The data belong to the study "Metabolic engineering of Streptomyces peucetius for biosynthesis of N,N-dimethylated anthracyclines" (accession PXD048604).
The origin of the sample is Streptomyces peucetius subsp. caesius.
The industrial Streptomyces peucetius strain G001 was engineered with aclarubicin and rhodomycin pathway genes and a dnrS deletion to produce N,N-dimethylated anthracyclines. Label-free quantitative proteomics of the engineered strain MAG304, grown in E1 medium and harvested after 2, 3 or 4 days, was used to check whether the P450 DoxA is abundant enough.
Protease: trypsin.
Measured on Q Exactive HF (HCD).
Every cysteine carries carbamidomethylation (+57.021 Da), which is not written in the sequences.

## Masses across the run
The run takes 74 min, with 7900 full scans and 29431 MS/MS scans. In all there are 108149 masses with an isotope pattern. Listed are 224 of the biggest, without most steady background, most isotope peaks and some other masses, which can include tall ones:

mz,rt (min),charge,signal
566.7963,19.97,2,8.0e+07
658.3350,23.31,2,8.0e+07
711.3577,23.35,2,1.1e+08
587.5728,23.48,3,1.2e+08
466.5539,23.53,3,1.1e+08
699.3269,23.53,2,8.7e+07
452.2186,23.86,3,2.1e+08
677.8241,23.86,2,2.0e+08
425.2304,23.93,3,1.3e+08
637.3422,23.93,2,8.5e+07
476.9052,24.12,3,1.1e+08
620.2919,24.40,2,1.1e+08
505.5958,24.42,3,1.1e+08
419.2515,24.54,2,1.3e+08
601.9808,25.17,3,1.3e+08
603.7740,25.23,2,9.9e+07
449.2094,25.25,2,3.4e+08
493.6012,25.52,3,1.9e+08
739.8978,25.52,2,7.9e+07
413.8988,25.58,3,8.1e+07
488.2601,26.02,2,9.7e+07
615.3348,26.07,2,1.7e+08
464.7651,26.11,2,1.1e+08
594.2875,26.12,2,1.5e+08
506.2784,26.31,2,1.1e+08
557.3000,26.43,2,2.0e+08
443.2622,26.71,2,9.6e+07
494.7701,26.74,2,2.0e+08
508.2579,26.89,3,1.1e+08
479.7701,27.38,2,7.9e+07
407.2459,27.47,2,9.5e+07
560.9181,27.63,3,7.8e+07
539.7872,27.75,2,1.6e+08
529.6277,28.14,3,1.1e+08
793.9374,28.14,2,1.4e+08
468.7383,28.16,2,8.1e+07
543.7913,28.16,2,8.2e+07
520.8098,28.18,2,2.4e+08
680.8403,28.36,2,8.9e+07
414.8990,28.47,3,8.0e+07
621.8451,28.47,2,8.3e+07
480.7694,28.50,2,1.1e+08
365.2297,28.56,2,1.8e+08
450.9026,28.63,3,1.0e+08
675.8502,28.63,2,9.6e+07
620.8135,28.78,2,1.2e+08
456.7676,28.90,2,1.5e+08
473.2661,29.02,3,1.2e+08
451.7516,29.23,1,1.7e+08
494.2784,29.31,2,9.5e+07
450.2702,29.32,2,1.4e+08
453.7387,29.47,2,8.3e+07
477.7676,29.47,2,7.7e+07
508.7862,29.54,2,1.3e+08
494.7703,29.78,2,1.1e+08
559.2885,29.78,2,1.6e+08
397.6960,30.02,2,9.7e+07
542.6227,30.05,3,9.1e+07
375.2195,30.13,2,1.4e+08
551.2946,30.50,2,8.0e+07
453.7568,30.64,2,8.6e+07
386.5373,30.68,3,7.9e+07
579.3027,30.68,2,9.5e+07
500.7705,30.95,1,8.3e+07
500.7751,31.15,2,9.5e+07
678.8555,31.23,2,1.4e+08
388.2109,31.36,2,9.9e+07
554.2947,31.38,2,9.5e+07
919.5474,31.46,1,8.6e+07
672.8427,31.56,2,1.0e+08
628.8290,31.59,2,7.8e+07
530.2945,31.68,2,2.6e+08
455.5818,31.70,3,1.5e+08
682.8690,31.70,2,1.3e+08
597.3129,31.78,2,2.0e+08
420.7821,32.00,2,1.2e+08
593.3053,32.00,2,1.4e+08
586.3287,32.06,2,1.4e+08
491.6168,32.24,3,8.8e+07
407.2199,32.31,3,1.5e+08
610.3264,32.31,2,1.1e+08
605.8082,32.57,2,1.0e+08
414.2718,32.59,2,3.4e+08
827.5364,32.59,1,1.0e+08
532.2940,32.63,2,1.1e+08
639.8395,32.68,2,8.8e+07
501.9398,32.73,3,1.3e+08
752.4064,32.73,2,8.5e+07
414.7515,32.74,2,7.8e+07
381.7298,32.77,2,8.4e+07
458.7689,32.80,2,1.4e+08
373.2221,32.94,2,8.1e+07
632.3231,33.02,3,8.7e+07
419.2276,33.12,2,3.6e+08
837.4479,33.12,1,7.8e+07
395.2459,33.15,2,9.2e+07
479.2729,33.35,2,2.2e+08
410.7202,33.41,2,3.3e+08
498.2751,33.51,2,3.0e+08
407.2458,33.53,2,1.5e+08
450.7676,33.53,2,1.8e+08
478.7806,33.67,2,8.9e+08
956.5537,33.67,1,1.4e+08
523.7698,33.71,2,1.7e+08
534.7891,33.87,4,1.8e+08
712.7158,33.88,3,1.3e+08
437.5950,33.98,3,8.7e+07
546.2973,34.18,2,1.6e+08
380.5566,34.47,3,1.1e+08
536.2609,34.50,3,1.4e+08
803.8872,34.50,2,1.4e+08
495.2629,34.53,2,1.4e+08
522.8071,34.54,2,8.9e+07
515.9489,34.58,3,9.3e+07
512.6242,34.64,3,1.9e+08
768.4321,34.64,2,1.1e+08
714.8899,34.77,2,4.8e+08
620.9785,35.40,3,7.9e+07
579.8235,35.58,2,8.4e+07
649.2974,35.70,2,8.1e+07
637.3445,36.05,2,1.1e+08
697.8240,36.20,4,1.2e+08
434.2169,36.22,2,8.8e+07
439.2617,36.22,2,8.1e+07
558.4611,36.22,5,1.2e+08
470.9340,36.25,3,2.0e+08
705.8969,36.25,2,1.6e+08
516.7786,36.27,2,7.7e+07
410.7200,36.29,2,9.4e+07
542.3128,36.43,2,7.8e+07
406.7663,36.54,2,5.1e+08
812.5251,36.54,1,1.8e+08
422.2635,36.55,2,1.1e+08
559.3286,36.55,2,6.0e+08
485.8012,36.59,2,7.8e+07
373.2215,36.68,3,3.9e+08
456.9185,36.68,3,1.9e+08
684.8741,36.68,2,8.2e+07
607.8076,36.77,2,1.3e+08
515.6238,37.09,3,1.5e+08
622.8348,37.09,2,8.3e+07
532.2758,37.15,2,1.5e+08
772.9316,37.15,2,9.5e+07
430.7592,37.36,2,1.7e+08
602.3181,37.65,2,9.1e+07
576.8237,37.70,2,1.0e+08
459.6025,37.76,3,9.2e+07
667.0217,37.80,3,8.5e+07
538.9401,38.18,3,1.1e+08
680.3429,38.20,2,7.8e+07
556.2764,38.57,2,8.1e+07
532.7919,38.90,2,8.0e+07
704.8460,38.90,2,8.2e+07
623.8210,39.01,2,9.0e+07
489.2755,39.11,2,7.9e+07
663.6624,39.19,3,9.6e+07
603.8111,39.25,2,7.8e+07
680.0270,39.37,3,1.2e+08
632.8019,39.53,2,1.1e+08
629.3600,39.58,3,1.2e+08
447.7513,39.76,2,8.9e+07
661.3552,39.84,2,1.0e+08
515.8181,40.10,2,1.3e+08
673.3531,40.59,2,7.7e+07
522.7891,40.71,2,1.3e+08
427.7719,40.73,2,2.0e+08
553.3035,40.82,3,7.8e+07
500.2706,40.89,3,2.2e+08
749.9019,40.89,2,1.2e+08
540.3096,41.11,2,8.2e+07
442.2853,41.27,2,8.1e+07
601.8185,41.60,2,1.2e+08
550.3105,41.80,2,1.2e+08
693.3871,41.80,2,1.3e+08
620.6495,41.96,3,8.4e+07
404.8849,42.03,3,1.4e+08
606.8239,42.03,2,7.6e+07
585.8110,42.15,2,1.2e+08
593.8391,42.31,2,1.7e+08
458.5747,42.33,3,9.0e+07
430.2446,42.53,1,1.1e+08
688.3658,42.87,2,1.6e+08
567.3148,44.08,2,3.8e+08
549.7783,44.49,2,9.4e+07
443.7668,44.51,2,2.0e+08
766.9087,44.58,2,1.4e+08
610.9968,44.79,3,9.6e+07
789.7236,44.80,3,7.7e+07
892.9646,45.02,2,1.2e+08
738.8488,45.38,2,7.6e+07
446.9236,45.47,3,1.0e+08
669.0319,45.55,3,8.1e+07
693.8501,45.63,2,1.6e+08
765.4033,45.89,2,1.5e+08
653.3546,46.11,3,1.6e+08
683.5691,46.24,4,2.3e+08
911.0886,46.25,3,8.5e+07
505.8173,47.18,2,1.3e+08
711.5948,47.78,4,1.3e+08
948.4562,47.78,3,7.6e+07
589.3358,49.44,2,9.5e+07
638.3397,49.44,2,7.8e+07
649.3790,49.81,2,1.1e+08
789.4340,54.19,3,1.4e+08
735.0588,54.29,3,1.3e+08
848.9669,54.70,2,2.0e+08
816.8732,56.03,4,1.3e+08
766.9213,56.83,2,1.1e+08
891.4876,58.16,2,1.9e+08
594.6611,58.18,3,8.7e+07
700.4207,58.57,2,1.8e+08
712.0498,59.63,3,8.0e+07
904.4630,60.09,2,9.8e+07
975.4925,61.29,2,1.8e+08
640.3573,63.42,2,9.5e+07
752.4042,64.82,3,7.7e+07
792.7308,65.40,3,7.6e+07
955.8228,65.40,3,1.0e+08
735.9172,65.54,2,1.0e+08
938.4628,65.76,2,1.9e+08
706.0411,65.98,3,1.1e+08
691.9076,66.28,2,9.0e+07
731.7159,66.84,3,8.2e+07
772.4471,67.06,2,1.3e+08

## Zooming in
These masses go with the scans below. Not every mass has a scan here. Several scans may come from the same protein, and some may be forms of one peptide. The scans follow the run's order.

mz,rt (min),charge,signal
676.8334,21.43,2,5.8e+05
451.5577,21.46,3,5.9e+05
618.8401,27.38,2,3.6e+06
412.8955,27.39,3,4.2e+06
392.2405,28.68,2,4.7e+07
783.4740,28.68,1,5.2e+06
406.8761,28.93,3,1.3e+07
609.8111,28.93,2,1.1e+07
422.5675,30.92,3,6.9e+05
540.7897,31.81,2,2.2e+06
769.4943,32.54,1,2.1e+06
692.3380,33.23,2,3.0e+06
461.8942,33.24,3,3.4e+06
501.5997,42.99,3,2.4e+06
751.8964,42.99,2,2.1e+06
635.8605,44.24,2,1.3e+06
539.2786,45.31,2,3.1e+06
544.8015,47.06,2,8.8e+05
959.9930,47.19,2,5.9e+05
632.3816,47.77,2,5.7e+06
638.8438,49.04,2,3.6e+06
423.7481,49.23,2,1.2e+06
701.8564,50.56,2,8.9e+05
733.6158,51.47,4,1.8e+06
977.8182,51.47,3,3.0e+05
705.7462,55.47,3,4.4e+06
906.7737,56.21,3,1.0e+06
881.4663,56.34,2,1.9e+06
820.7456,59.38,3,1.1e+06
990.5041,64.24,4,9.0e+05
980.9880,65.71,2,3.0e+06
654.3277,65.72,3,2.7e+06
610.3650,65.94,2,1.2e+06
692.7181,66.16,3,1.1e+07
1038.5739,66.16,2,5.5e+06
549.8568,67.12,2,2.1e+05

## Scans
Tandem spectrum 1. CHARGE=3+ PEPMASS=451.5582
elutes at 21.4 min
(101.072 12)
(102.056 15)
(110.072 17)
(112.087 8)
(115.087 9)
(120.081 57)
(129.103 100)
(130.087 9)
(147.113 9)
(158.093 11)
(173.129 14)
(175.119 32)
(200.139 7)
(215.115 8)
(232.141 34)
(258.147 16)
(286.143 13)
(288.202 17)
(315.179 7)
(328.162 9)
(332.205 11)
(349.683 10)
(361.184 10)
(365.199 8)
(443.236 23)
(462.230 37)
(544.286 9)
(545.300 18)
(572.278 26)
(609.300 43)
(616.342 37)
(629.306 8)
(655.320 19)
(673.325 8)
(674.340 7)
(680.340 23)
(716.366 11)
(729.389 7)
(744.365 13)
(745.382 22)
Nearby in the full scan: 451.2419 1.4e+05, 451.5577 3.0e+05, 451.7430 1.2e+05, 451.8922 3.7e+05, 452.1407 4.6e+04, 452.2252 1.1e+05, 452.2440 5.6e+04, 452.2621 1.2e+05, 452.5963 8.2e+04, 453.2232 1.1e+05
Assignment: RTGQETAFTEGR
Match probability: 0.99
Alternative assignments: none in contention
Protein: Acetyl-coenzyme A synthetase (acs, A0ABY6I953)
Peak assignments: 120.081 (imm F) | 609.300 (y5) | 462.230 (y4) | 232.141 (y2) | 175.119 (y1) | 572.278 (b5) | 443.236 (b4) | 680.340 (y6) | 655.320 (b6-H2O) | 102.056 (imm E) | 744.365 (b7) | 101.072 (imm Q) | 158.093 (b3²⁺) | 716.366 (a7) | 361.184 (y3) | 328.162 (b6-H2O²⁺) | 544.286 (a5) | 673.325 (b6) | 215.115 (y2-NH3) | 112.087 (imm R-NH3) | 315.179 (b3)

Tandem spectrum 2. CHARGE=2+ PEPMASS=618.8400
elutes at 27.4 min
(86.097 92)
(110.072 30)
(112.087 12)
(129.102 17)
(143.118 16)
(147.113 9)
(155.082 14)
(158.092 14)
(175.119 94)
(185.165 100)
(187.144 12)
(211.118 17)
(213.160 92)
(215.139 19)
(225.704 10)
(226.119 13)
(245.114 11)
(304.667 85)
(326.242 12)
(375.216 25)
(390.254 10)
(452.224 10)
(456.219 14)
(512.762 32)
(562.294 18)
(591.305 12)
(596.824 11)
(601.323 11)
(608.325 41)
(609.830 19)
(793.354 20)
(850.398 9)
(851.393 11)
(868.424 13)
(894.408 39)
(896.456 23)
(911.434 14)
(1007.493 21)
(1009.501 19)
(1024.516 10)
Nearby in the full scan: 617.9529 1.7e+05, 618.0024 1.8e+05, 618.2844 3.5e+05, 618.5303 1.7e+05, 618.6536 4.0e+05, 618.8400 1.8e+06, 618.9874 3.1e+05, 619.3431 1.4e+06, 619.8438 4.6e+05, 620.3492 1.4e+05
Assignment: LVITSDGGYRR
Match probability: 0.99
Alternative assignments: none in contention
Protein: Acetyl-coenzyme A synthetase (acs, A0ABY6I953)
Peak assignments: 185.165 (a2) | 175.119 (y1) | 213.160 (b2) | 86.097 (imm L/I) | 304.667 (y5²⁺) | 608.325 (y5) | 894.408 (y8-NH3) | 512.762 (y9²⁺) | 1007.493 (y9-NH3) | 793.354 (y7-NH3) | 215.139 (int(IT)) | 609.830 (prec-H2O²⁺) | 562.294 (y10²⁺) | 456.219 (y8²⁺) | 158.092 (y1-NH3) | 911.434 (y8) | 591.305 (y5-NH3) | 326.242 (b3) | 112.087 (imm R-NH3) | 187.144 (int(IT-CO)) | 1024.516 (y9)

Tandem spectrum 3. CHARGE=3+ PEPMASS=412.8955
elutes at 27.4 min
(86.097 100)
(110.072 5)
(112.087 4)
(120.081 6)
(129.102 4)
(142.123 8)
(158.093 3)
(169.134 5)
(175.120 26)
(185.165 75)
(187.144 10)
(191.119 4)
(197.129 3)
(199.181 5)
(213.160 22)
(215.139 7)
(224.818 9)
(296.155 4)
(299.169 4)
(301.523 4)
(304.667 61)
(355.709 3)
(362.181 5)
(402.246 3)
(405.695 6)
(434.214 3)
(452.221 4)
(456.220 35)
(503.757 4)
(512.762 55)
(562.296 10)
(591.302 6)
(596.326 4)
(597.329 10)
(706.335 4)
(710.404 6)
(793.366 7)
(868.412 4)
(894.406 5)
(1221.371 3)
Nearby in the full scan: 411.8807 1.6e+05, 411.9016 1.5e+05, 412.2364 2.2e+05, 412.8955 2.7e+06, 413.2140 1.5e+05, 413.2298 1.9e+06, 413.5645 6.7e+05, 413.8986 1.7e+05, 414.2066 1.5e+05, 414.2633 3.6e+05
Same neutral mass as scan 2, in a different charge state and at about the same time. Recurring here: scan 2's b2, y1, y5²⁺, y8²⁺, y9²⁺ and y10²⁺.
Assignment: LVITSDGGYRR
Match probability: 0.99
Alternative assignments: none in contention
Protein: Acetyl-coenzyme A synthetase (acs, A0ABY6I953)
Peak assignments: 86.097 (imm L/I) | 185.165 (a2) | 304.667 (y5²⁺) | 512.762 (y9²⁺) | 456.220 (y8²⁺) | 175.120 (y1) | 213.160 (b2) | 562.296 (y10²⁺) | 187.144 (int(IT-CO)) | 215.139 (int(IT)) | 405.695 (y7²⁺) | 591.302 (y5-NH3) | 894.406 (y8-NH3) | 362.181 (y6²⁺) | 296.155 (y5-NH3²⁺) | 112.087 (imm R-NH3) | 503.757 (y9-H2O²⁺) | 197.129 (int(IT-H2O)) | 158.093 (y1-NH3) | 434.214 (int(GGYR))

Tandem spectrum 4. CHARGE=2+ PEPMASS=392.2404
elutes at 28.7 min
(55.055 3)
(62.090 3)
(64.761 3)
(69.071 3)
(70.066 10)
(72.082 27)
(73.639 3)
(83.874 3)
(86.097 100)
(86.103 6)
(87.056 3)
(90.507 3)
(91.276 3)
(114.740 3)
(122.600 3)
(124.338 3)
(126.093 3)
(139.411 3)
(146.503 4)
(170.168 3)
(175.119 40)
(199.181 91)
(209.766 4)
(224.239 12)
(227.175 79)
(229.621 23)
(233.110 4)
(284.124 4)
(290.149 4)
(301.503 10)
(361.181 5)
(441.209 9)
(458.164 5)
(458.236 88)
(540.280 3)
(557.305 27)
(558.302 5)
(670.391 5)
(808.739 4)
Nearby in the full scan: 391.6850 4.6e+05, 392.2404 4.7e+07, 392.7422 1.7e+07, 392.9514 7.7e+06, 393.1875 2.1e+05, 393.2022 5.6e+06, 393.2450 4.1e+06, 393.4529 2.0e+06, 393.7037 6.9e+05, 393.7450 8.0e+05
Assignment: ILVPADR
Match probability: 0.99
Alternative assignments: none in contention
Peak assignments: 86.097 (imm L/I) | 199.181 (a2) | 458.236 (y4) | 227.175 (b2) | 175.119 (y1) | 72.082 (imm V) | 557.305 (y5) | 229.621 (y4²⁺) | 70.066 (imm P) | 441.209 (y4-NH3) | 670.391 (y6) | 361.181 (y3) | 284.124 (int(PAD)) | 290.149 (y2) | 540.280 (y5-NH3)

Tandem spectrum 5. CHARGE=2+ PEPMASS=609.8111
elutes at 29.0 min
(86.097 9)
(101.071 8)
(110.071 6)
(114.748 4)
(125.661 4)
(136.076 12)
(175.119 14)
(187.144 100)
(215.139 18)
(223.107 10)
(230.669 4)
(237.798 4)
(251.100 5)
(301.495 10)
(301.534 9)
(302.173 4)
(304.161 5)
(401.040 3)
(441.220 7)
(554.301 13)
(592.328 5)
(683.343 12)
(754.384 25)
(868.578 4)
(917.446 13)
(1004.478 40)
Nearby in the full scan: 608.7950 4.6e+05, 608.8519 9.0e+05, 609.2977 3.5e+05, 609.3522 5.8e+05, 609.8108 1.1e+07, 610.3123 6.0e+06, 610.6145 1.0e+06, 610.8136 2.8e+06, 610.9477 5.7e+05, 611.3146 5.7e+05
Assignment: TLSYAELHER
Match probability: 0.99
Alternative assignments: none in contention
Peak assignments: 187.144 (a2) | 1004.478 (y8) | 754.384 (y6) | 215.139 (b2) | 175.119 (y1) | 554.301 (y4) | 917.446 (y7) | 683.343 (y5) | 136.076 (imm Y) | 223.107 (int(SY-CO)) | 86.097 (imm L/I) | 441.220 (y3) | 110.071 (imm H) | 251.100 (int(SY)) | 304.161 (y2) | 302.173 (b3)

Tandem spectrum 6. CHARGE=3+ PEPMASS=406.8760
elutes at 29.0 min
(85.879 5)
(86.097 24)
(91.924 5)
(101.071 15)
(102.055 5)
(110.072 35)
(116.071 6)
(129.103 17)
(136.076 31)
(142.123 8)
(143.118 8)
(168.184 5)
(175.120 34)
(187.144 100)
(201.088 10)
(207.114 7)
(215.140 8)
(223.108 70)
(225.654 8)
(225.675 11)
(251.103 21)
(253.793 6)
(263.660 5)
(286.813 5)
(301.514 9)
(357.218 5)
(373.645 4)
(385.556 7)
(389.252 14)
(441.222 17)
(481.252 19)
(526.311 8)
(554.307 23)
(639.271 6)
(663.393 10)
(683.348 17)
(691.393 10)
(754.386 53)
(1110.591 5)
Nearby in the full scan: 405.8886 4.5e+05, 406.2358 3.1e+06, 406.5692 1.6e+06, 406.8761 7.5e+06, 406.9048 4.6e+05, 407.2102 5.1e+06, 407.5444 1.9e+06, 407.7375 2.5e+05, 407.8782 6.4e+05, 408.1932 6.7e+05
Same neutral mass as scan 5, in a different charge state and at about the same time. Shared peaks include scan 5's b2, y1, y3, y4, y5 and y6.
Assignment: TLSYAELHER
Match probability: 0.99
Alternative assignments: none in contention
Peak assignments: 187.144 (a2) | 223.108 (int(SY-CO)) | 754.386 (y6) | 110.072 (imm H) | 175.120 (y1) | 136.076 (imm Y) | 86.097 (imm L/I) | 554.307 (y4) | 251.103 (int(SY)) | 683.348 (y5) | 441.222 (y3) | 201.088 (int(AE)) | 215.140 (b2) | 102.055 (imm E)

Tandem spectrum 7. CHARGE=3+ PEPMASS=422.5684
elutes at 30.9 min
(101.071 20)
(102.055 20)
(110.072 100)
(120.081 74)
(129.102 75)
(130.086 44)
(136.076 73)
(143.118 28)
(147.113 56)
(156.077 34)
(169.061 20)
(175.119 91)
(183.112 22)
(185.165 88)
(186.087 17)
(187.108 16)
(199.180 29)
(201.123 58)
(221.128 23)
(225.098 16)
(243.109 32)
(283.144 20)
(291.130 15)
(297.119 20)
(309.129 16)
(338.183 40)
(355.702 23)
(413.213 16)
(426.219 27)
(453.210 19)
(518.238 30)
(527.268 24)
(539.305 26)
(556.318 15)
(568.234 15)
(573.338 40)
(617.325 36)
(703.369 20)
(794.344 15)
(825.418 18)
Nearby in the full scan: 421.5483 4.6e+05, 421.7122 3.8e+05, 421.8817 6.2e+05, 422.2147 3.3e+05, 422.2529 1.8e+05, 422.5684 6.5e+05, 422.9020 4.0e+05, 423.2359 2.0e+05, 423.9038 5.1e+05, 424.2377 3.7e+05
Assignment: HDRAAQDVLLK
Match probability: 0.45
Alternative assignments: TVLIQEMIYR 0.05; something unlisted 0.50
Different peptides fit this precursor.
Peak assignments under the best match: 110.072 (imm H) | 129.102 (y1-H2O) | 147.113 (y1) | 130.086 (y1-NH3) | 101.071 (imm Q) | 225.098 (a2) | 556.318 (y10-NH3²⁺) | 794.344 (b7)

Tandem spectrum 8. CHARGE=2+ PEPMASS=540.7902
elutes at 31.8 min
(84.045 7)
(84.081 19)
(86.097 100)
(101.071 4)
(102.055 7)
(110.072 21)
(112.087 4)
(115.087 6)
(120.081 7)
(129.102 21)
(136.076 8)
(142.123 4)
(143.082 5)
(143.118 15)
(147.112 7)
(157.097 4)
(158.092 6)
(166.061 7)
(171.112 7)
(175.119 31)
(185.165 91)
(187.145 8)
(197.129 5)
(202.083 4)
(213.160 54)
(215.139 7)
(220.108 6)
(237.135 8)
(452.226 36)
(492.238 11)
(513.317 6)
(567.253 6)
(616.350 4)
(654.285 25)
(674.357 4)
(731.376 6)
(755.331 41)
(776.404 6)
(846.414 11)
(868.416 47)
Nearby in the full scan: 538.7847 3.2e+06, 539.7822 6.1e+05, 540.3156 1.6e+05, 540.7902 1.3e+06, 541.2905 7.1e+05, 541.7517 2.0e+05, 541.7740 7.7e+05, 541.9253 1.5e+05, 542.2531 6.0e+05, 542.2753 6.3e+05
Against scan 2, this peptide measures about 156.10 Da lighter. Recurring here: scan 2's b2 and y1. Shifted by that mass: scan 2's y5 to 452.226 (y4 here), y8 to 755.331 (y7 here), y9 to 868.416 (y8 here).
Assignment: LVITSDGGYR
Match probability: 0.99
Alternative assignments: none in contention
Protein: Acetyl-coenzyme A synthetase (acs, A0ABY6I953)
Peak assignments: 86.097 (imm L/I) | 185.165 (a2) | 213.160 (b2) | 868.416 (y8) | 755.331 (y7) | 452.226 (y4) | 175.119 (y1) | 654.285 (y6) | 187.145 (int(IT-CO)) | 136.076 (imm Y) | 215.139 (int(IT)) | 158.092 (y1-NH3) | 567.253 (y5) | 197.129 (int(IT-H2O)) | 112.087 (imm R-NH3)

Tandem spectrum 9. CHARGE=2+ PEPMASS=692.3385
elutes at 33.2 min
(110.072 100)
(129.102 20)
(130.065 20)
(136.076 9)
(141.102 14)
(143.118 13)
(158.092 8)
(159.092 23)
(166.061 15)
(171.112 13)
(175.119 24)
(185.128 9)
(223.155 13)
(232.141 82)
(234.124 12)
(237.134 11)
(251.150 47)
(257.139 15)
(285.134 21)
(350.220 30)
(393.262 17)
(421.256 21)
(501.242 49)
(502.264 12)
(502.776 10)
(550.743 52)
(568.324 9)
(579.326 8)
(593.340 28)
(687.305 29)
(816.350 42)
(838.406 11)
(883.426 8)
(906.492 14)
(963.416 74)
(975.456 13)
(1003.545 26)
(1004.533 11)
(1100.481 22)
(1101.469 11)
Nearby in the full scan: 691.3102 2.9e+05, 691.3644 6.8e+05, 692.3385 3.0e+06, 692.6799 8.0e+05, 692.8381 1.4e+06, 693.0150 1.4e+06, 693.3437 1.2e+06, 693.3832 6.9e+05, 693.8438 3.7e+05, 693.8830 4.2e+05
Assignment: VAIHFEGEPGDGR
Match probability: 0.99
Alternative assignments: none in contention
Protein: Acetyl-coenzyme A synthetase (acs, A0ABY6I953)
Peak assignments: 110.072 (imm H) | 232.141 (y2) | 963.416 (y9) | 550.743 (y10²⁺) | 501.242 (y5) | 251.150 (int(IH)) | 816.350 (y8) | 687.305 (y7) | 175.119 (y1) | 1100.481 (y10) | 285.134 (int(HF)) | 421.256 (b4) | 393.262 (a4) | 257.139 (int(HF-CO)) | 171.112 (b2) | 223.155 (int(IH-CO)) | 143.118 (a2) | 568.324 (b5) | 185.128 (int(AI)) | 158.092 (y1-NH3) | 883.426 (b8)

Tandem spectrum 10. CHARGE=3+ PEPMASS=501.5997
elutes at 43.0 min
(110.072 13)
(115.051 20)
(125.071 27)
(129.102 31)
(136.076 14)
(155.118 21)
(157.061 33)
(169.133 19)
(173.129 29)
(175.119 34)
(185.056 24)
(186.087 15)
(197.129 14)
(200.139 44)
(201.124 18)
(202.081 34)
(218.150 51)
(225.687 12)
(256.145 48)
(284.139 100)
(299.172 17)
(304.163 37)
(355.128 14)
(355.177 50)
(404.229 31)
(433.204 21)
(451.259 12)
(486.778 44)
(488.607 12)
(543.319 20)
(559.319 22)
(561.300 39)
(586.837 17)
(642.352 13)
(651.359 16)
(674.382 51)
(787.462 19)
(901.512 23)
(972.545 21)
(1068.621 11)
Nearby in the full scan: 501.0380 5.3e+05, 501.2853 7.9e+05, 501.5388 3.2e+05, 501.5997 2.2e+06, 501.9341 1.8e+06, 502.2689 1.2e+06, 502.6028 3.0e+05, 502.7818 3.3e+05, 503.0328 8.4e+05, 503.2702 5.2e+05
Assignment: SNESLANLLKEER
Match probability: 0.99
Alternative assignments: none in contention
Protein: Acetyl-coenzyme A synthetase (acs, A0ABY6I953)
Peak assignments: 674.382 (y5) | 486.778 (y8²⁺) | 561.300 (y4) | 304.163 (y2) | 175.119 (y1) | 202.081 (b2) | 173.129 (int(SL-CO)) | 185.056 (b2-NH3) | 901.512 (y7) | 972.545 (y8) | 433.204 (y3) | 543.319 (y9²⁺) | 787.462 (y6) | 201.124 (int(SL)) | 299.172 (int(LAN)) | 586.837 (y10²⁺) | 651.359 (y11²⁺) | 186.087 (int(AN)) | 642.352 (y11-H2O²⁺) | 451.259 (y7²⁺)

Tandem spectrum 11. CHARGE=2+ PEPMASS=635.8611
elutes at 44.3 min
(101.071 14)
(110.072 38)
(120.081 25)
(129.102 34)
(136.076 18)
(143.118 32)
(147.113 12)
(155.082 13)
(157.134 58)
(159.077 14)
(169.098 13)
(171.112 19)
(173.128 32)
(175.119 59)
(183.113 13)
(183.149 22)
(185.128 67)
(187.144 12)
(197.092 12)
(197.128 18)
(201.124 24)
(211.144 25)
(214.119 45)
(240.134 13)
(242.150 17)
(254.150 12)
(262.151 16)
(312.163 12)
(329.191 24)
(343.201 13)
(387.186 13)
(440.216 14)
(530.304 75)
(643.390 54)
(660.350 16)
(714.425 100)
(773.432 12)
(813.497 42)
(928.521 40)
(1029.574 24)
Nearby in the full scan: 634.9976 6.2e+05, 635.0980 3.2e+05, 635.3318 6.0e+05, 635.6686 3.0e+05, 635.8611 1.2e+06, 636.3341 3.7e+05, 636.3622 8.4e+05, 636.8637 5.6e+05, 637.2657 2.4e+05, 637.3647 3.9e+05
Assignment: AGLTDVAIGAAGVR
Match probability: 0.99
Alternative assignments: none in contention
Peak assignments: 714.425 (y8) | 530.304 (y6) | 185.128 (int(AI)) | 175.119 (y1) | 157.134 (int(AI-CO)) | 643.390 (y7) | 813.497 (y9) | 928.521 (y10) | 143.118 (int(GL-CO)) | 1029.574 (y11) | 171.112 (int(GL)) | 242.150 (b3) | 440.216 (b5-H2O) | 101.071 (a2) | 387.186 (int(GLTD)) | 343.201 (b4)

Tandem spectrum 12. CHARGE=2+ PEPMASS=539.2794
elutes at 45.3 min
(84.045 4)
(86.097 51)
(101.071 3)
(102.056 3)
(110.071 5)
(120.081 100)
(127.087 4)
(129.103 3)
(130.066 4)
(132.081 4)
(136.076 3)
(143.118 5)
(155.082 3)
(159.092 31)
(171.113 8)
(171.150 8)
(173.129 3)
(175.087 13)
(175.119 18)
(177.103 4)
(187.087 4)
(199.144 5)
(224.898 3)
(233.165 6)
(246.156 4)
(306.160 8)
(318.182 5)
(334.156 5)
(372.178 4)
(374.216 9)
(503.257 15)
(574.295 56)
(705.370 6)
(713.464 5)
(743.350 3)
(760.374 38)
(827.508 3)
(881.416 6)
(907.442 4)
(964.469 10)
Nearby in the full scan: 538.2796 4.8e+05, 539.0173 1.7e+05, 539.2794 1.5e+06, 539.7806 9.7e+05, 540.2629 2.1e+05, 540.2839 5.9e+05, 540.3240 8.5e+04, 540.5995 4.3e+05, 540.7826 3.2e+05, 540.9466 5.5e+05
Assignment: LGFWAEQAR
Match probability: 0.99
Alternative assignments: none in contention
Protein: Acetyl-coenzyme A synthetase (acs, A0ABY6I953)
Peak assignments: 120.081 (imm F) | 574.295 (y5) | 86.097 (imm L/I) | 760.374 (y6) | 159.092 (imm W) | 175.119 (y1) | 503.257 (y4) | 964.469 (y8) | 374.216 (y3) | 171.113 (b2) | 306.160 (int(FW-CO)) | 334.156 (int(FW)) | 318.182 (b3) | 143.118 (a2) | 907.442 (y7) | 372.178 (y6-NH3²⁺) | 84.045 (imm E-H2O) | 246.156 (y2) | 102.056 (imm E) | 101.071 (imm Q) | 743.350 (y6-NH3)

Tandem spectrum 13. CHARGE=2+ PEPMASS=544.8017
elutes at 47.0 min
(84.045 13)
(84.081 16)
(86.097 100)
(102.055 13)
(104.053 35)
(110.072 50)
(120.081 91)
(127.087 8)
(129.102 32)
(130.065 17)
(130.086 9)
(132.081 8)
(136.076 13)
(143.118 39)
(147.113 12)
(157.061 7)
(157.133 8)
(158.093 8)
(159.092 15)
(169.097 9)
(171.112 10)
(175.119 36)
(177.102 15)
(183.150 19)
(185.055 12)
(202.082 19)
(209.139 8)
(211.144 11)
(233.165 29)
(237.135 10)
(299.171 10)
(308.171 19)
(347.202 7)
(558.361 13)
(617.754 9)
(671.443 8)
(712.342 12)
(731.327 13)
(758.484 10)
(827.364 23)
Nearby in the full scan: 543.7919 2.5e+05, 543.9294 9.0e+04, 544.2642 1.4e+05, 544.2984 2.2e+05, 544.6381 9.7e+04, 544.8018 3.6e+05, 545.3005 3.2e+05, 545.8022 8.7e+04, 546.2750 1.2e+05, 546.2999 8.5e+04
Relative to scan 10, the neutral mass is about 414.19 Da lighter. Recurring here: scan 10's b2. Shifted by that mass: scan 10's y4 to 147.113 (y1 here), y8 to 558.361 (y5 here).
Assignment: SNESLANLLK
Match probability: 0.99
Alternative assignments: none in contention
Protein: Acetyl-coenzyme A synthetase (acs, A0ABY6I953)
Peak assignments: 86.097 (imm L/I) | 129.102 (y1-H2O) | 202.082 (b2) | 84.081 (imm K-NH3) | 558.361 (y5) | 84.045 (imm E-H2O) | 102.055 (imm E) | 147.113 (y1) | 185.055 (b2-NH3) | 758.484 (y7) | 299.171 (int(LAN)) | 130.086 (y1-NH3) | 671.443 (y6)

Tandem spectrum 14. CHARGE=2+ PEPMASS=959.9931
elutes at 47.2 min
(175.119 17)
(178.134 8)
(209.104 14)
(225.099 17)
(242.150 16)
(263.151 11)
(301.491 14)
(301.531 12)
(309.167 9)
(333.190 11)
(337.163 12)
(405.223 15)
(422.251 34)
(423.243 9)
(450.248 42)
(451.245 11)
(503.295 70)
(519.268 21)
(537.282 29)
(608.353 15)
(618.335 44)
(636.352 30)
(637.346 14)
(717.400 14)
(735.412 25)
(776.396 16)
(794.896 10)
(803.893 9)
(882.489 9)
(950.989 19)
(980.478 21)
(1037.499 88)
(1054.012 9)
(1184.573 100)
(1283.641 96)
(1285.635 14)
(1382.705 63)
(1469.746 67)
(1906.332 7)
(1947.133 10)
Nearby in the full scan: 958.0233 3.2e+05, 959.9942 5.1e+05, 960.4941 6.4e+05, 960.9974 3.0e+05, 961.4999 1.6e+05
Assignment: IGAAHSVVFGGFSADAVASR
Match probability: 0.99
Alternative assignments: none in contention
Protein: Acetyl-coenzyme A synthetase (acs, A0ABY6I953)
Peak assignments: 1184.573 (y12) | 1283.641 (y13) | 1037.499 (y11) | 503.295 (y5) | 1469.746 (y15) | 1382.705 (y14) | 618.335 (b7-H2O) | 450.248 (b5) | 422.251 (a5) | 636.352 (b7) | 537.282 (b6) | 735.412 (b8) | 980.478 (y10) | 519.268 (b6-H2O) | 950.989 (prec-H2O²⁺) | 225.099 (int(HS)) | 175.119 (y1) | 776.396 (y8) | 242.150 (b3) | 608.353 (a7) | 209.104 (int(AH)) | 717.400 (b8-H2O) | 337.163 (int(GAAH)) | 333.190 (y3) | 794.896 (y16-H2O²⁺) | 882.489 (b9) | 803.893 (y16²⁺)

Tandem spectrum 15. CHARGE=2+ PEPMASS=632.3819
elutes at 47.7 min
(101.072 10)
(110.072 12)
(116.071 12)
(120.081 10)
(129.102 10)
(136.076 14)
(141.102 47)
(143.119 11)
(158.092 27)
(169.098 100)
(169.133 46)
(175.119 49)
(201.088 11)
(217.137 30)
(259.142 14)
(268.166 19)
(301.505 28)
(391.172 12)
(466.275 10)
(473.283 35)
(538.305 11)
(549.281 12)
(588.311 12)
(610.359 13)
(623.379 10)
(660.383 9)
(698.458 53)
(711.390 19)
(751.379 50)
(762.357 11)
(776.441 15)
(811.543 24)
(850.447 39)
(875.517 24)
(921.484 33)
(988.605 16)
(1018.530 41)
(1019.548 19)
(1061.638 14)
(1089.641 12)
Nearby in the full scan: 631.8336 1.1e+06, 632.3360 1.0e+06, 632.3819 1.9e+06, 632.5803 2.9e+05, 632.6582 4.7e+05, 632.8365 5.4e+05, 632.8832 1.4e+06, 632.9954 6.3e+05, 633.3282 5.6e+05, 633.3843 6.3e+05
Assignment: unassigned
Part of the spectrum fits: LMPAVYDLANR [z=2] - 175.119 (y1) | 473.283 (y4) | 588.311 (y5) | 751.379 (y6) | 850.447 (y7) | 921.484 (y8) | 1018.530 (y9)

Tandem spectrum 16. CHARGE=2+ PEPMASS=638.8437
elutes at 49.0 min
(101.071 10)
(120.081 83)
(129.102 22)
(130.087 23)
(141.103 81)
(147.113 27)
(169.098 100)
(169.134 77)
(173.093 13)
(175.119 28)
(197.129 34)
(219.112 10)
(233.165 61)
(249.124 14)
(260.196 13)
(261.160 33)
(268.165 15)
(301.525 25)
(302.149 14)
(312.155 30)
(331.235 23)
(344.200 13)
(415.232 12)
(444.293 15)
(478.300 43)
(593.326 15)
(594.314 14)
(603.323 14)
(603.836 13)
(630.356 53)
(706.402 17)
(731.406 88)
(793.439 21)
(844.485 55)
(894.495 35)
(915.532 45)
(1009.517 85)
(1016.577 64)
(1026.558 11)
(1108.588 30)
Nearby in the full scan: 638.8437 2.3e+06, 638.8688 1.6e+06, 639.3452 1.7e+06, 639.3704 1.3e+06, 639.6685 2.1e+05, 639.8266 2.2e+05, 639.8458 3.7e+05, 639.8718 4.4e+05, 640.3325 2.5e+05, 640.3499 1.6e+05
Assignment: APVDTSIDFALK
Match probability: 0.99
Alternative assignments: none in contention
Peak assignments: 169.098 (b2) | 1009.517 (y9) | 120.081 (imm F) | 141.103 (a2) | 169.134 (int(PV-CO)) | 478.300 (y4) | 894.495 (y8) | 197.129 (int(PV)) | 312.155 (int(PVD)) | 1108.588 (y10) | 147.113 (y1) | 331.235 (y3) | 130.087 (y1-NH3) | 129.102 (y1-H2O) | 793.439 (y7) | 706.402 (y6) | 268.165 (b3) | 593.326 (y5) | 603.323 (y11²⁺) | 594.314 (y11-H2O²⁺) | 260.196 (y2) | 219.112 (int(FA))
Looks chimeric with: IFTALTGEVAVR [z=2] - 175.119 (y1) | 261.160 (b2) | 444.293 (y4) | 630.356 (y6) | 731.406 (y7) | 844.485 (y8) | 1016.577 (y10)

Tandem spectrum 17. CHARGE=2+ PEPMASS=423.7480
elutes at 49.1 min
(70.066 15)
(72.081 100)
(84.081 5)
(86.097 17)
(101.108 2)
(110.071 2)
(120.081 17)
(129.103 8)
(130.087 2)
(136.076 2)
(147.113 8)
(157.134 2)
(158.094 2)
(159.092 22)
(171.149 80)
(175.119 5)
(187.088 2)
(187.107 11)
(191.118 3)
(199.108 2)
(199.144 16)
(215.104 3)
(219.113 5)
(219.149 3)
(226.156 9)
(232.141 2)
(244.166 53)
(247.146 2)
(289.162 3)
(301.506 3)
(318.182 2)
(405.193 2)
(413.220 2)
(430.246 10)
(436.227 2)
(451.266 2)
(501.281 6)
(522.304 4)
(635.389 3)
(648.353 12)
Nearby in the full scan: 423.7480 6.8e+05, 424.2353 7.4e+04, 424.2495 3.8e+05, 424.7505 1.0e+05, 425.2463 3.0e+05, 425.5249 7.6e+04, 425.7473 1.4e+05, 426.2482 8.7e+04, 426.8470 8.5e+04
Assignment: VVFAWPK
Match probability: 0.99
Alternative assignments: none in contention
Protein: Peroxiredoxin (OGH68_23575, A0ABY6IAX7)
Peak assignments: 72.081 (imm V) | 171.149 (a2) | 244.166 (y2) | 159.092 (imm W) | 120.081 (imm F) | 199.144 (b2) | 70.066 (imm P) | 648.353 (y5) | 430.246 (y3) | 226.156 (y2-H2O) | 147.113 (y1) | 129.103 (y1-H2O) | 501.281 (y4) | 84.081 (imm K-NH3) | 219.113 (int(FA)) | 191.118 (int(FA-CO)) | 219.149 (int(VF-CO)) | 130.087 (y1-NH3) | 318.182 (int(VFA)) | 405.193 (int(FAW)) | 413.220 (y3-NH3) | 247.146 (int(VF)) | 101.108 (imm K)

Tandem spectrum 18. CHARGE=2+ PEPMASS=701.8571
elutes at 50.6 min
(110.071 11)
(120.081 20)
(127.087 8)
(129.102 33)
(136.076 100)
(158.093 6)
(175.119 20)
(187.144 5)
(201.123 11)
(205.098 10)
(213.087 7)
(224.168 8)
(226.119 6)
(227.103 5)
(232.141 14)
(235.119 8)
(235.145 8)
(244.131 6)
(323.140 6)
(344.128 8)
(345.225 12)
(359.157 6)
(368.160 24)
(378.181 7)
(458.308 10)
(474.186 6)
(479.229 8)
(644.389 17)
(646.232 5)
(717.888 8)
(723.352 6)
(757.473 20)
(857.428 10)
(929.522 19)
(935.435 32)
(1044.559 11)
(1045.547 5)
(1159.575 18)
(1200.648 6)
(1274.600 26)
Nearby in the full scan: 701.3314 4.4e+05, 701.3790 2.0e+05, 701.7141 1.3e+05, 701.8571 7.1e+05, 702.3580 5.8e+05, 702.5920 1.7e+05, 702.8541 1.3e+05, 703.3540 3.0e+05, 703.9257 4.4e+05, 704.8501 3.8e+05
Assignment: KDDDGDIWLLGR
Match probability: 0.90
Alternative assignments: none in contention
Protein: Acetyl-coenzyme A synthetase (acs, A0ABY6I953)
Peak assignments: 1274.600 (y11) | 175.119 (y1) | 757.473 (y6) | 929.522 (y8) | 1159.575 (y10) | 644.389 (y5) | 232.141 (y2) | 345.225 (y3) | 458.308 (y4) | 158.093 (y1-NH3) | 226.119 (b2-H2O) | 474.186 (b4) | 244.131 (b2) | 359.157 (b3) | 227.103 (b2-NH3) | 646.232 (b6)

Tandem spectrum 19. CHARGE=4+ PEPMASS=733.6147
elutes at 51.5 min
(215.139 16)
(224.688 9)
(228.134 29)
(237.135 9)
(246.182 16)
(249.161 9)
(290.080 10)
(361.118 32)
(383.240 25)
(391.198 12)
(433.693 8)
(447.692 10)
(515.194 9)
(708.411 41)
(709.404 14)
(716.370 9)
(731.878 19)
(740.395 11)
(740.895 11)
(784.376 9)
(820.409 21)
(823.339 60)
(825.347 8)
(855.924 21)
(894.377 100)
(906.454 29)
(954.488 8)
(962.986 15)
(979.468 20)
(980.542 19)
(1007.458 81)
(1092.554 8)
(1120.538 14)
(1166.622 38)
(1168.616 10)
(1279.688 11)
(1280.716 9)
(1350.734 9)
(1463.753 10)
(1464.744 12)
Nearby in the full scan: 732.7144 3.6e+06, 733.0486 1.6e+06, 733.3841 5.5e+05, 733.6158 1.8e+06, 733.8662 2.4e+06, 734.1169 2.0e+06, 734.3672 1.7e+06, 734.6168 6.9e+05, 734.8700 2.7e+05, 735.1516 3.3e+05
Assignment: AMREGYDAIITACEALGEGSKPLDHVK
Match probability: 0.99
Alternative assignments: none in contention
Peak assignments: 894.377 (b8) | 1007.458 (b9) | 823.339 (b7) | 708.411 (y6) | 1166.622 (y11) | 361.118 (int(ACE)) | 906.454 (y17²⁺) | 383.240 (y3) | 855.924 (y16²⁺) | 820.409 (y15²⁺) | 979.468 (a9) | 980.542 (y9) | 731.878 (y14-NH3²⁺) | 246.182 (y2) | 215.139 (int(IT)) | 962.986 (y18²⁺) | 1120.538 (b10) | 1279.688 (y12) | 740.895 (y14²⁺ iso1) | 740.395 (y14²⁺) | 447.692 (b8²⁺) | 290.080 (int(CE)) | 1350.734 (y13) | 237.135 (int(HV)) | 1092.554 (y10-NH3) | 954.488 (y18-NH3²⁺)

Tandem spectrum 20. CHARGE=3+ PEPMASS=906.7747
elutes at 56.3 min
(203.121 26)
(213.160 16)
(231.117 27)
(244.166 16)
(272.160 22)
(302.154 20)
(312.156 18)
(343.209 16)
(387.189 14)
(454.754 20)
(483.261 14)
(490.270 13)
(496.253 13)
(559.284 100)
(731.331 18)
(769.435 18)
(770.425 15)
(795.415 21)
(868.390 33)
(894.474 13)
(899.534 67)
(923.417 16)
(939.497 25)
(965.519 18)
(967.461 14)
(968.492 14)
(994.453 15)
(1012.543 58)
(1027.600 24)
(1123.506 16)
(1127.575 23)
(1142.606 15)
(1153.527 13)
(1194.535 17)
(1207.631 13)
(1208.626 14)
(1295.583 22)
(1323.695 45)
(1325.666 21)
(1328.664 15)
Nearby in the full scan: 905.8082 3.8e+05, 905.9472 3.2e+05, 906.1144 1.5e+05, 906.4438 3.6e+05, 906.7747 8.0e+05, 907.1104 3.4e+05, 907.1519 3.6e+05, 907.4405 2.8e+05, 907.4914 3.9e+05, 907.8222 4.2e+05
Assignment: VLTGLDVTGM[Oxidation]QNFTAWVHGDPSAER via the M+1 peak
Match probability: 0.90
Alternative assignments: none in contention
Peak assignments: 559.284 (y5) | 868.390 (y8) | 272.160 (int(LTG)) | 731.331 (y7) | 213.160 (b2) | 967.461 (y9) | 387.189 (int(TGLD)) | 1153.527 (y10)

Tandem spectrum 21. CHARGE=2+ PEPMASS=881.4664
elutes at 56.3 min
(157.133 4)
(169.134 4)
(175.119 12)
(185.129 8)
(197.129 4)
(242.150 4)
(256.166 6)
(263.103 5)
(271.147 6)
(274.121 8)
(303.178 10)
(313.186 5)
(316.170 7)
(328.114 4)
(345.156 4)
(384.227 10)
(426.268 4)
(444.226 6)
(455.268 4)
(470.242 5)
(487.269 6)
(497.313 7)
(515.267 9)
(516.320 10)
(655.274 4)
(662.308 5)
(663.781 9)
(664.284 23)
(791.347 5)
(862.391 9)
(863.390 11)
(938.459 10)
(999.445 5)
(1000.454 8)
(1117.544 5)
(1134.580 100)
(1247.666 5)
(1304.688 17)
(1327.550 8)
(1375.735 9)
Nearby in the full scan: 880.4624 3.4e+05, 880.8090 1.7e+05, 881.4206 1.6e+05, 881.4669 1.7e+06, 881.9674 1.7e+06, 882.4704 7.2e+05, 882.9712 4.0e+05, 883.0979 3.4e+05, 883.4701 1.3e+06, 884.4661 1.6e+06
Assignment: LAMAAGLPVGYSDEVLR
Match probability: 0.99
Alternative assignments: none in contention
Protein: DUF3995 domain-containing protein (OGH68_27530, A0ABY6IGM9)
Peak assignments: 1134.580 (y10) | 1304.688 (y12) | 175.119 (y1) | 938.459 (y8) | 516.320 (y4) | 515.267 (b6) | 1375.735 (y13) | 274.121 (int(AMA)) | 185.129 (b2) | 316.170 (b3) | 487.269 (a6) | 1247.666 (y11) | 313.186 (int(AAGL)) | 1117.544 (y10-NH3) | 242.150 (int(AGL)) | 157.133 (a2) | 197.129 (int(PV)) | 169.134 (int(PV-CO))

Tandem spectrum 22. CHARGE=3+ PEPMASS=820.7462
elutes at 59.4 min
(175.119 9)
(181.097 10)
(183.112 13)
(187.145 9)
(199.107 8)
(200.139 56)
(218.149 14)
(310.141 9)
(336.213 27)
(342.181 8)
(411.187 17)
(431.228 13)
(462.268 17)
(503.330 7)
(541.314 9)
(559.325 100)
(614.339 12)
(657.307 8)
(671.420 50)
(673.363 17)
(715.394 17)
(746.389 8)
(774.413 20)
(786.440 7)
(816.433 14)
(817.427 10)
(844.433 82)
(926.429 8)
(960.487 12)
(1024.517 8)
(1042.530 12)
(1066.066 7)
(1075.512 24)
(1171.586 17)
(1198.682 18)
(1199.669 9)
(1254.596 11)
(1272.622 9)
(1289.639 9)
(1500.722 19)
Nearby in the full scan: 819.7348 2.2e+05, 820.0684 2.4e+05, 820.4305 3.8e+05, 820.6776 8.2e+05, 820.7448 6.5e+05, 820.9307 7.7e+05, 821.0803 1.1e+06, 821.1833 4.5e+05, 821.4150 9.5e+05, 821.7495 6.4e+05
Assignment: RLSWATEPTETLDWTNPPFAK
Match probability: 0.99
Alternative assignments: none in contention
Protein: Acetyl-coenzyme A synthetase (acs, A0ABY6I953)
Peak assignments: 559.325 (y5) | 844.433 (b7) | 200.139 (y2-H2O) | 1075.512 (y9) | 774.413 (y7) | 1500.722 (b13) | 673.363 (y6) | 715.394 (b6) | 462.268 (y4) | 1171.586 (b10) | 816.433 (a7) | 218.149 (y2) | 183.112 (y3²⁺) | 960.487 (y8) | 614.339 (b5) | 1042.530 (b9) | 1254.596 (b11-H2O) | 181.097 (int(PT-H2O)) | 1289.639 (y11) | 1272.622 (b11) | 657.307 (int(PTETLD)) | 199.107 (int(PT)) | 342.181 (int(PPF)) | 1024.517 (b9-H2O)

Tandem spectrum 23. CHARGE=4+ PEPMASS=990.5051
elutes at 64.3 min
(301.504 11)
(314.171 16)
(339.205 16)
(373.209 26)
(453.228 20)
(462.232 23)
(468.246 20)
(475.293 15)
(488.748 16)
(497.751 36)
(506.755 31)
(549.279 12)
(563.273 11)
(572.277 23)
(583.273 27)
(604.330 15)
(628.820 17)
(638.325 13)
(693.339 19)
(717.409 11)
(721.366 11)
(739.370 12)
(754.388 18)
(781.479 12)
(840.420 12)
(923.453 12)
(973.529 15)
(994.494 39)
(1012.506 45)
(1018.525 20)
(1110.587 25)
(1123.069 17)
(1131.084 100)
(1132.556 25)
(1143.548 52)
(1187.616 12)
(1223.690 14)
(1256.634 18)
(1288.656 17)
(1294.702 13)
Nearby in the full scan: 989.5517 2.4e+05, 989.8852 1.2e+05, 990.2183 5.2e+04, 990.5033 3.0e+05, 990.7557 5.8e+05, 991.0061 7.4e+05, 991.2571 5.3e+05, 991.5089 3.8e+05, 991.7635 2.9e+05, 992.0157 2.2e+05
Assignment: AGTHSIATTTAMLEAELPQLEDQQQALHQQLEQVTK
Match probability: 0.90
Alternative assignments: none in contention
Peak assignments: 1131.084 (y19²⁺) | 1143.548 (b12) | 1012.506 (b11) | 994.494 (b11-H2O) | 497.751 (b11-H2O²⁺) | 506.755 (b11²⁺) | 583.273 (int(PQLED)) | 373.209 (int(SIAT)) | 1110.587 (y9) | 1132.556 (b22-NH3²⁺) | 572.277 (b12²⁺) | 462.232 (b10-H2O²⁺) | 468.246 (int(ELPQ)) | 1018.525 (y17²⁺) | 693.339 (b14²⁺) | 754.388 (y19³⁺) | 1256.634 (b13) | 628.820 (b13²⁺) | 314.171 (int(LEA)) | 339.205 (int(LPQ)) | 973.529 (y8) | 604.330 (y5) | 475.293 (y4) | 1223.690 (y10) | 1294.702 (y11) | 638.325 (b7) | 923.453 (b10-H2O) | 739.370 (b8) | 549.279 (b6-H2O) | 840.420 (b9) | 1187.616 (y20²⁺) | 563.273 (b12-H2O²⁺) | 717.409 (y6) | 721.366 (b8-H2O)

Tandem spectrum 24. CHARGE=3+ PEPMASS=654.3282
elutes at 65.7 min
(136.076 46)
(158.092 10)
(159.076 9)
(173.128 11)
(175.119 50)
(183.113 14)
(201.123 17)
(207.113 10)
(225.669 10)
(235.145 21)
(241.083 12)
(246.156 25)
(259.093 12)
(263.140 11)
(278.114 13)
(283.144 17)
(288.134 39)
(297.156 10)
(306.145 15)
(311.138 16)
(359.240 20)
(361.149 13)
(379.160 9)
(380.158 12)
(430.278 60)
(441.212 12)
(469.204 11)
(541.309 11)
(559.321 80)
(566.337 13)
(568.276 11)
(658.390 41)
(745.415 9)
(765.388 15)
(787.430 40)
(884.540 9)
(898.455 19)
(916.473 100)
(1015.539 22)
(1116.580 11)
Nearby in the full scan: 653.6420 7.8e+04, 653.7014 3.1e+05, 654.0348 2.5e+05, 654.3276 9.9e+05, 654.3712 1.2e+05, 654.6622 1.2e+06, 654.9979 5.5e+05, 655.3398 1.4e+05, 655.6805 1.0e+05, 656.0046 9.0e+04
Assignment: ASFYVYNTVEEVEALAR
Match probability: 0.99
Alternative assignments: none in contention
Peak assignments: 916.473 (y8) | 559.321 (y5) | 430.278 (y4) | 175.119 (y1) | 136.076 (imm Y) | 658.390 (y6) | 787.430 (y7) | 288.134 (b3-H2O) | 246.156 (y2) | 1015.539 (y9) | 235.145 (int(YV-CO)) | 359.240 (y3) | 898.455 (y8-H2O) | 201.123 (int(TV)) | 283.144 (int(FY-CO)) | 311.138 (int(FY)) | 306.145 (b3) | 183.113 (int(TV-H2O)) | 278.114 (int(YN)) | 361.149 (int(YNT-H2O)) | 259.093 (int(EE)) | 241.083 (int(EE-H2O)) | 441.212 (a4) | 541.309 (y5-H2O) | 469.204 (b4) | 173.128 (int(TV-CO)) | 568.276 (b5) | 263.140 (int(YV)) | 1116.580 (y10) | 158.092 (y1-NH3) | 159.076 (b2) | 379.160 (int(YNT))

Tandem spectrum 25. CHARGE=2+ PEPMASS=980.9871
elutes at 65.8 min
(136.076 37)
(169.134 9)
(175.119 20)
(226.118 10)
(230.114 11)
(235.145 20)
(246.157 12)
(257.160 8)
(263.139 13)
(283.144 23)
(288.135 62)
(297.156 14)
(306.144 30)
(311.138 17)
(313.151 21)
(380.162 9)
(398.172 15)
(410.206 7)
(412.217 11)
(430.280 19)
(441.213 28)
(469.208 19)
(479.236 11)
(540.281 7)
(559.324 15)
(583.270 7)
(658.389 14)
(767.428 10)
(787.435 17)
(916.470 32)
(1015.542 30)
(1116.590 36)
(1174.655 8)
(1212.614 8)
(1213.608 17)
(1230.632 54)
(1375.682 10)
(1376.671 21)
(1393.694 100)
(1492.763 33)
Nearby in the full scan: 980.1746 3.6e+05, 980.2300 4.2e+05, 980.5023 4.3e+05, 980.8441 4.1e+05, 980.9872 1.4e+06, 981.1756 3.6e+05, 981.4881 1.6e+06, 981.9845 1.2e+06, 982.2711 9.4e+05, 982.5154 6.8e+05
Same neutral mass as scan 24, at another charge and at about the same time. The peaks in common include scan 24's y2, y4, y5, y6, y7, y8, y9 and y10.
Assignment: ASFYVYNTVEEVEALAR
Match probability: 0.99
Alternative assignments: none in contention
Peak assignments: 1393.694 (y12) | 288.135 (b3-H2O) | 1230.632 (y11) | 136.076 (imm Y) | 1116.590 (y10) | 1492.763 (y13) | 916.470 (y8) | 1015.542 (y9) | 306.144 (b3) | 441.213 (a4) | 283.144 (int(FY-CO)) | 1376.671 (y12-NH3) | 235.145 (int(YV-CO)) | 175.119 (y1) | 430.280 (y4) | 469.208 (b4) | 311.138 (int(FY)) | 787.435 (y7) | 1213.608 (y11-NH3) | 559.324 (y5) | 398.172 (int(SFY)) | 658.389 (y6) | 263.139 (int(YV)) | 246.157 (y2) | 1375.682 (y12-H2O) | 380.162 (int(SFY-H2O)) | 1212.614 (y11-H2O) | 410.206 (int(FYV))

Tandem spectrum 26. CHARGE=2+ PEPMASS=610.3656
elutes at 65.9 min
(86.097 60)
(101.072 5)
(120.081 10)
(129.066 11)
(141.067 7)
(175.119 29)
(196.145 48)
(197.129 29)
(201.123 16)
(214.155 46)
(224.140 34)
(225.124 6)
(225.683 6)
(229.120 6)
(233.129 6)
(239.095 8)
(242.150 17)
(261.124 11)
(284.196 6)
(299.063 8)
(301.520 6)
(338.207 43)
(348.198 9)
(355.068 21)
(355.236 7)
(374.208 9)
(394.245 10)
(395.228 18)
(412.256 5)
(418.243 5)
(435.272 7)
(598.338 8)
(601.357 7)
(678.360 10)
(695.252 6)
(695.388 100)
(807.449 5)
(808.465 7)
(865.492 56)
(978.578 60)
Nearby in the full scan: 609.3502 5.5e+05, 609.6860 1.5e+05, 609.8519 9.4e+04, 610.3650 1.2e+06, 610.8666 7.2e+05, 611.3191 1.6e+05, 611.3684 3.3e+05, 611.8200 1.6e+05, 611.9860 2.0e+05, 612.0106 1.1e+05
Assignment: QLLGLPYLFR
Match probability: 0.99
Alternative assignments: none in contention
Peak assignments: 695.388 (y5) | 978.578 (y8) | 86.097 (imm L/I) | 865.492 (y7) | 214.155 (a2) | 338.207 (b3-NH3) | 224.140 (b2-H2O) | 175.119 (y1) | 395.228 (b4-NH3) | 242.150 (b2) | 261.124 (int(PY)) | 678.360 (y5-NH3) | 120.081 (imm F) | 394.245 (b4-H2O) | 348.198 (y5²⁺) | 374.208 (int(LPY)) | 598.338 (y4) | 601.357 (prec-H2O²⁺) | 808.465 (y6) | 435.272 (y3) | 355.236 (b3) | 225.124 (b2-NH3) | 233.129 (int(PY-CO)) | 284.196 (int(LLG)) | 412.256 (b4) | 418.243 (y3-NH3) | 101.072 (a1)

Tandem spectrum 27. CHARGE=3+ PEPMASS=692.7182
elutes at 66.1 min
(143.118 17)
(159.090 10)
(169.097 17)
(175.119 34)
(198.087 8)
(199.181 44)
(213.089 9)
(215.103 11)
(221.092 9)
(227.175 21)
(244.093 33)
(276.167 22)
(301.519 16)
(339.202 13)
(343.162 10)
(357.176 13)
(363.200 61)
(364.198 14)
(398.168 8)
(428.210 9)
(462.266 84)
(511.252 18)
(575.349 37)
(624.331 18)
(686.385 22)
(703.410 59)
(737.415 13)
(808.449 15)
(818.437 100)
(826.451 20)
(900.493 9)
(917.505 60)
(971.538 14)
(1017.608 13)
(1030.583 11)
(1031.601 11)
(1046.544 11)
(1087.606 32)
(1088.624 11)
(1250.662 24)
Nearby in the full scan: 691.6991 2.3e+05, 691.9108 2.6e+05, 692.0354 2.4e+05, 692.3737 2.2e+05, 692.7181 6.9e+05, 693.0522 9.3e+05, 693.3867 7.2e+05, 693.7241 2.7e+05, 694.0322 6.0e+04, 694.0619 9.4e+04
Assignment: ILTADGALAYGLVDQIVSTR
Match probability: 0.99
Alternative assignments: none in contention
Peak assignments: 818.437 (y7) | 462.266 (y4) | 363.200 (y3) | 917.505 (y8) | 703.410 (y6) | 199.181 (a2) | 575.349 (y5) | 175.119 (y1) | 244.093 (int(DQ)) | 1087.606 (y10) | 1250.662 (y11) | 276.167 (y2) | 686.385 (y6-NH3) | 227.175 (b2) | 624.331 (b7-H2O) | 808.449 (b9-H2O) | 357.176 (int(DQI)) | 737.415 (b8-H2O) | 1046.544 (b11) | 215.103 (int(VD)) | 1030.583 (y9) | 343.162 (int(VDQ)) | 221.092 (int(YG))

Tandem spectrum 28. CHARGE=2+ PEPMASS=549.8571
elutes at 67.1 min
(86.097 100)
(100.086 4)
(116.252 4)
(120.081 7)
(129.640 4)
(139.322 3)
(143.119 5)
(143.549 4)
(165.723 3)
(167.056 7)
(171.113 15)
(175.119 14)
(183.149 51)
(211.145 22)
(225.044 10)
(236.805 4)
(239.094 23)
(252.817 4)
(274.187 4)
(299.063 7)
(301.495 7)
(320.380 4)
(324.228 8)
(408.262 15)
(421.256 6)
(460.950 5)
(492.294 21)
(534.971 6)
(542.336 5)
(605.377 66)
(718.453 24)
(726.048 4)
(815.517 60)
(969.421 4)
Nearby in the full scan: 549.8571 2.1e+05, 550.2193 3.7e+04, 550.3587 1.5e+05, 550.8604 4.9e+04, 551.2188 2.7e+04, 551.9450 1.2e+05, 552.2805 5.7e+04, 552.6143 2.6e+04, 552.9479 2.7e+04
Assignment: LGLPILAFVR
Match probability: 0.99
Alternative assignments: none in contention
Peak assignments: 86.097 (imm L/I) | 605.377 (y5) | 815.517 (y7) | 183.149 (int(LP-CO)) | 718.453 (y6) | 211.145 (int(LP)) | 492.294 (y4) | 408.262 (y7²⁺) | 171.113 (b2) | 175.119 (y1) | 324.228 (int(LPI)) | 120.081 (imm F) | 421.256 (y3) | 143.119 (a2) | 542.336 (int(PILAF)) | 274.187 (y2)

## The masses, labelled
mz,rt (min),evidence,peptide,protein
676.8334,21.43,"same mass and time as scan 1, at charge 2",RTGQETAFTEGR,acs
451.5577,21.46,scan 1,RTGQETAFTEGR,acs
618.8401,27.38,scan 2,LVITSDGGYRR,acs
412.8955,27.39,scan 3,LVITSDGGYRR,acs
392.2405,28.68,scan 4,ILVPADR,-
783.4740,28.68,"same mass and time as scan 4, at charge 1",ILVPADR,-
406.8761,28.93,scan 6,TLSYAELHER,-
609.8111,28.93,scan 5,TLSYAELHER,-
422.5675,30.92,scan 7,HDRAAQDVLLK (only a guess),-
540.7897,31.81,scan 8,LVITSDGGYR,acs
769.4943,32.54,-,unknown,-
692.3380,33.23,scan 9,VAIHFEGEPGDGR,acs
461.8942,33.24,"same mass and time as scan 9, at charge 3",VAIHFEGEPGDGR,acs
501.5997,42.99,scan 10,SNESLANLLKEER,acs
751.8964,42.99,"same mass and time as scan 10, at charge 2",SNESLANLLKEER,acs
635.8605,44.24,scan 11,AGLTDVAIGAAGVR,-
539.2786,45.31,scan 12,LGFWAEQAR,acs
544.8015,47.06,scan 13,SNESLANLLK,acs
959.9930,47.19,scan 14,IGAAHSVVFGGFSADAVASR,acs
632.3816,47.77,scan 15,unknown,-
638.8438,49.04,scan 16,APVDTSIDFALK,-
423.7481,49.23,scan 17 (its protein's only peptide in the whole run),VVFAWPK,Peroxiredoxin (A0ABY6IAX7) (rests on one peptide)
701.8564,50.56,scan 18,KDDDGDIWLLGR,acs
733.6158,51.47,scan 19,AMREGYDAIITACEALGEGSKPLDHVK,-
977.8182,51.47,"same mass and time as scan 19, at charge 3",AMREGYDAIITACEALGEGSKPLDHVK,-
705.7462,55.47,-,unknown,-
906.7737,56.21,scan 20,VLTGLDVTGM[Oxidation]QNFTAWVHGDPSAER via the M+1 peak,-
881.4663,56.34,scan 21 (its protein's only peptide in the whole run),LAMAAGLPVGYSDEVLR,DUF3995 domain-containing protein (A0ABY6IGM9) (rests on one peptide)
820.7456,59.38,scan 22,RLSWATEPTETLDWTNPPFAK,acs
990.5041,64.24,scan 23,AGTHSIATTTAMLEAELPQLEDQQQALHQQLEQVTK,-
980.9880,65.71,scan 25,ASFYVYNTVEEVEALAR,-
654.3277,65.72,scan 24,ASFYVYNTVEEVEALAR,-
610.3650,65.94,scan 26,QLLGLPYLFR,-
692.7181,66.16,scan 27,ILTADGALAYGLVDQIVSTR,-
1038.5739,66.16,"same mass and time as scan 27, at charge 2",ILTADGALAYGLVDQIVSTR,-
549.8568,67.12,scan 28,LGLPILAFVR,-

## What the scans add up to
- Scans 1, 2, 3, 8, 9, 10, 12, 13, 14, 18 and 22: 10 peptides of Acetyl-coenzyme A synthetase (acs, A0ABY6I953). These scans cover residues 2-14, 41-70, 96-108, 157-176, 184-194, 222-233 and 505-516 of its 651 residues.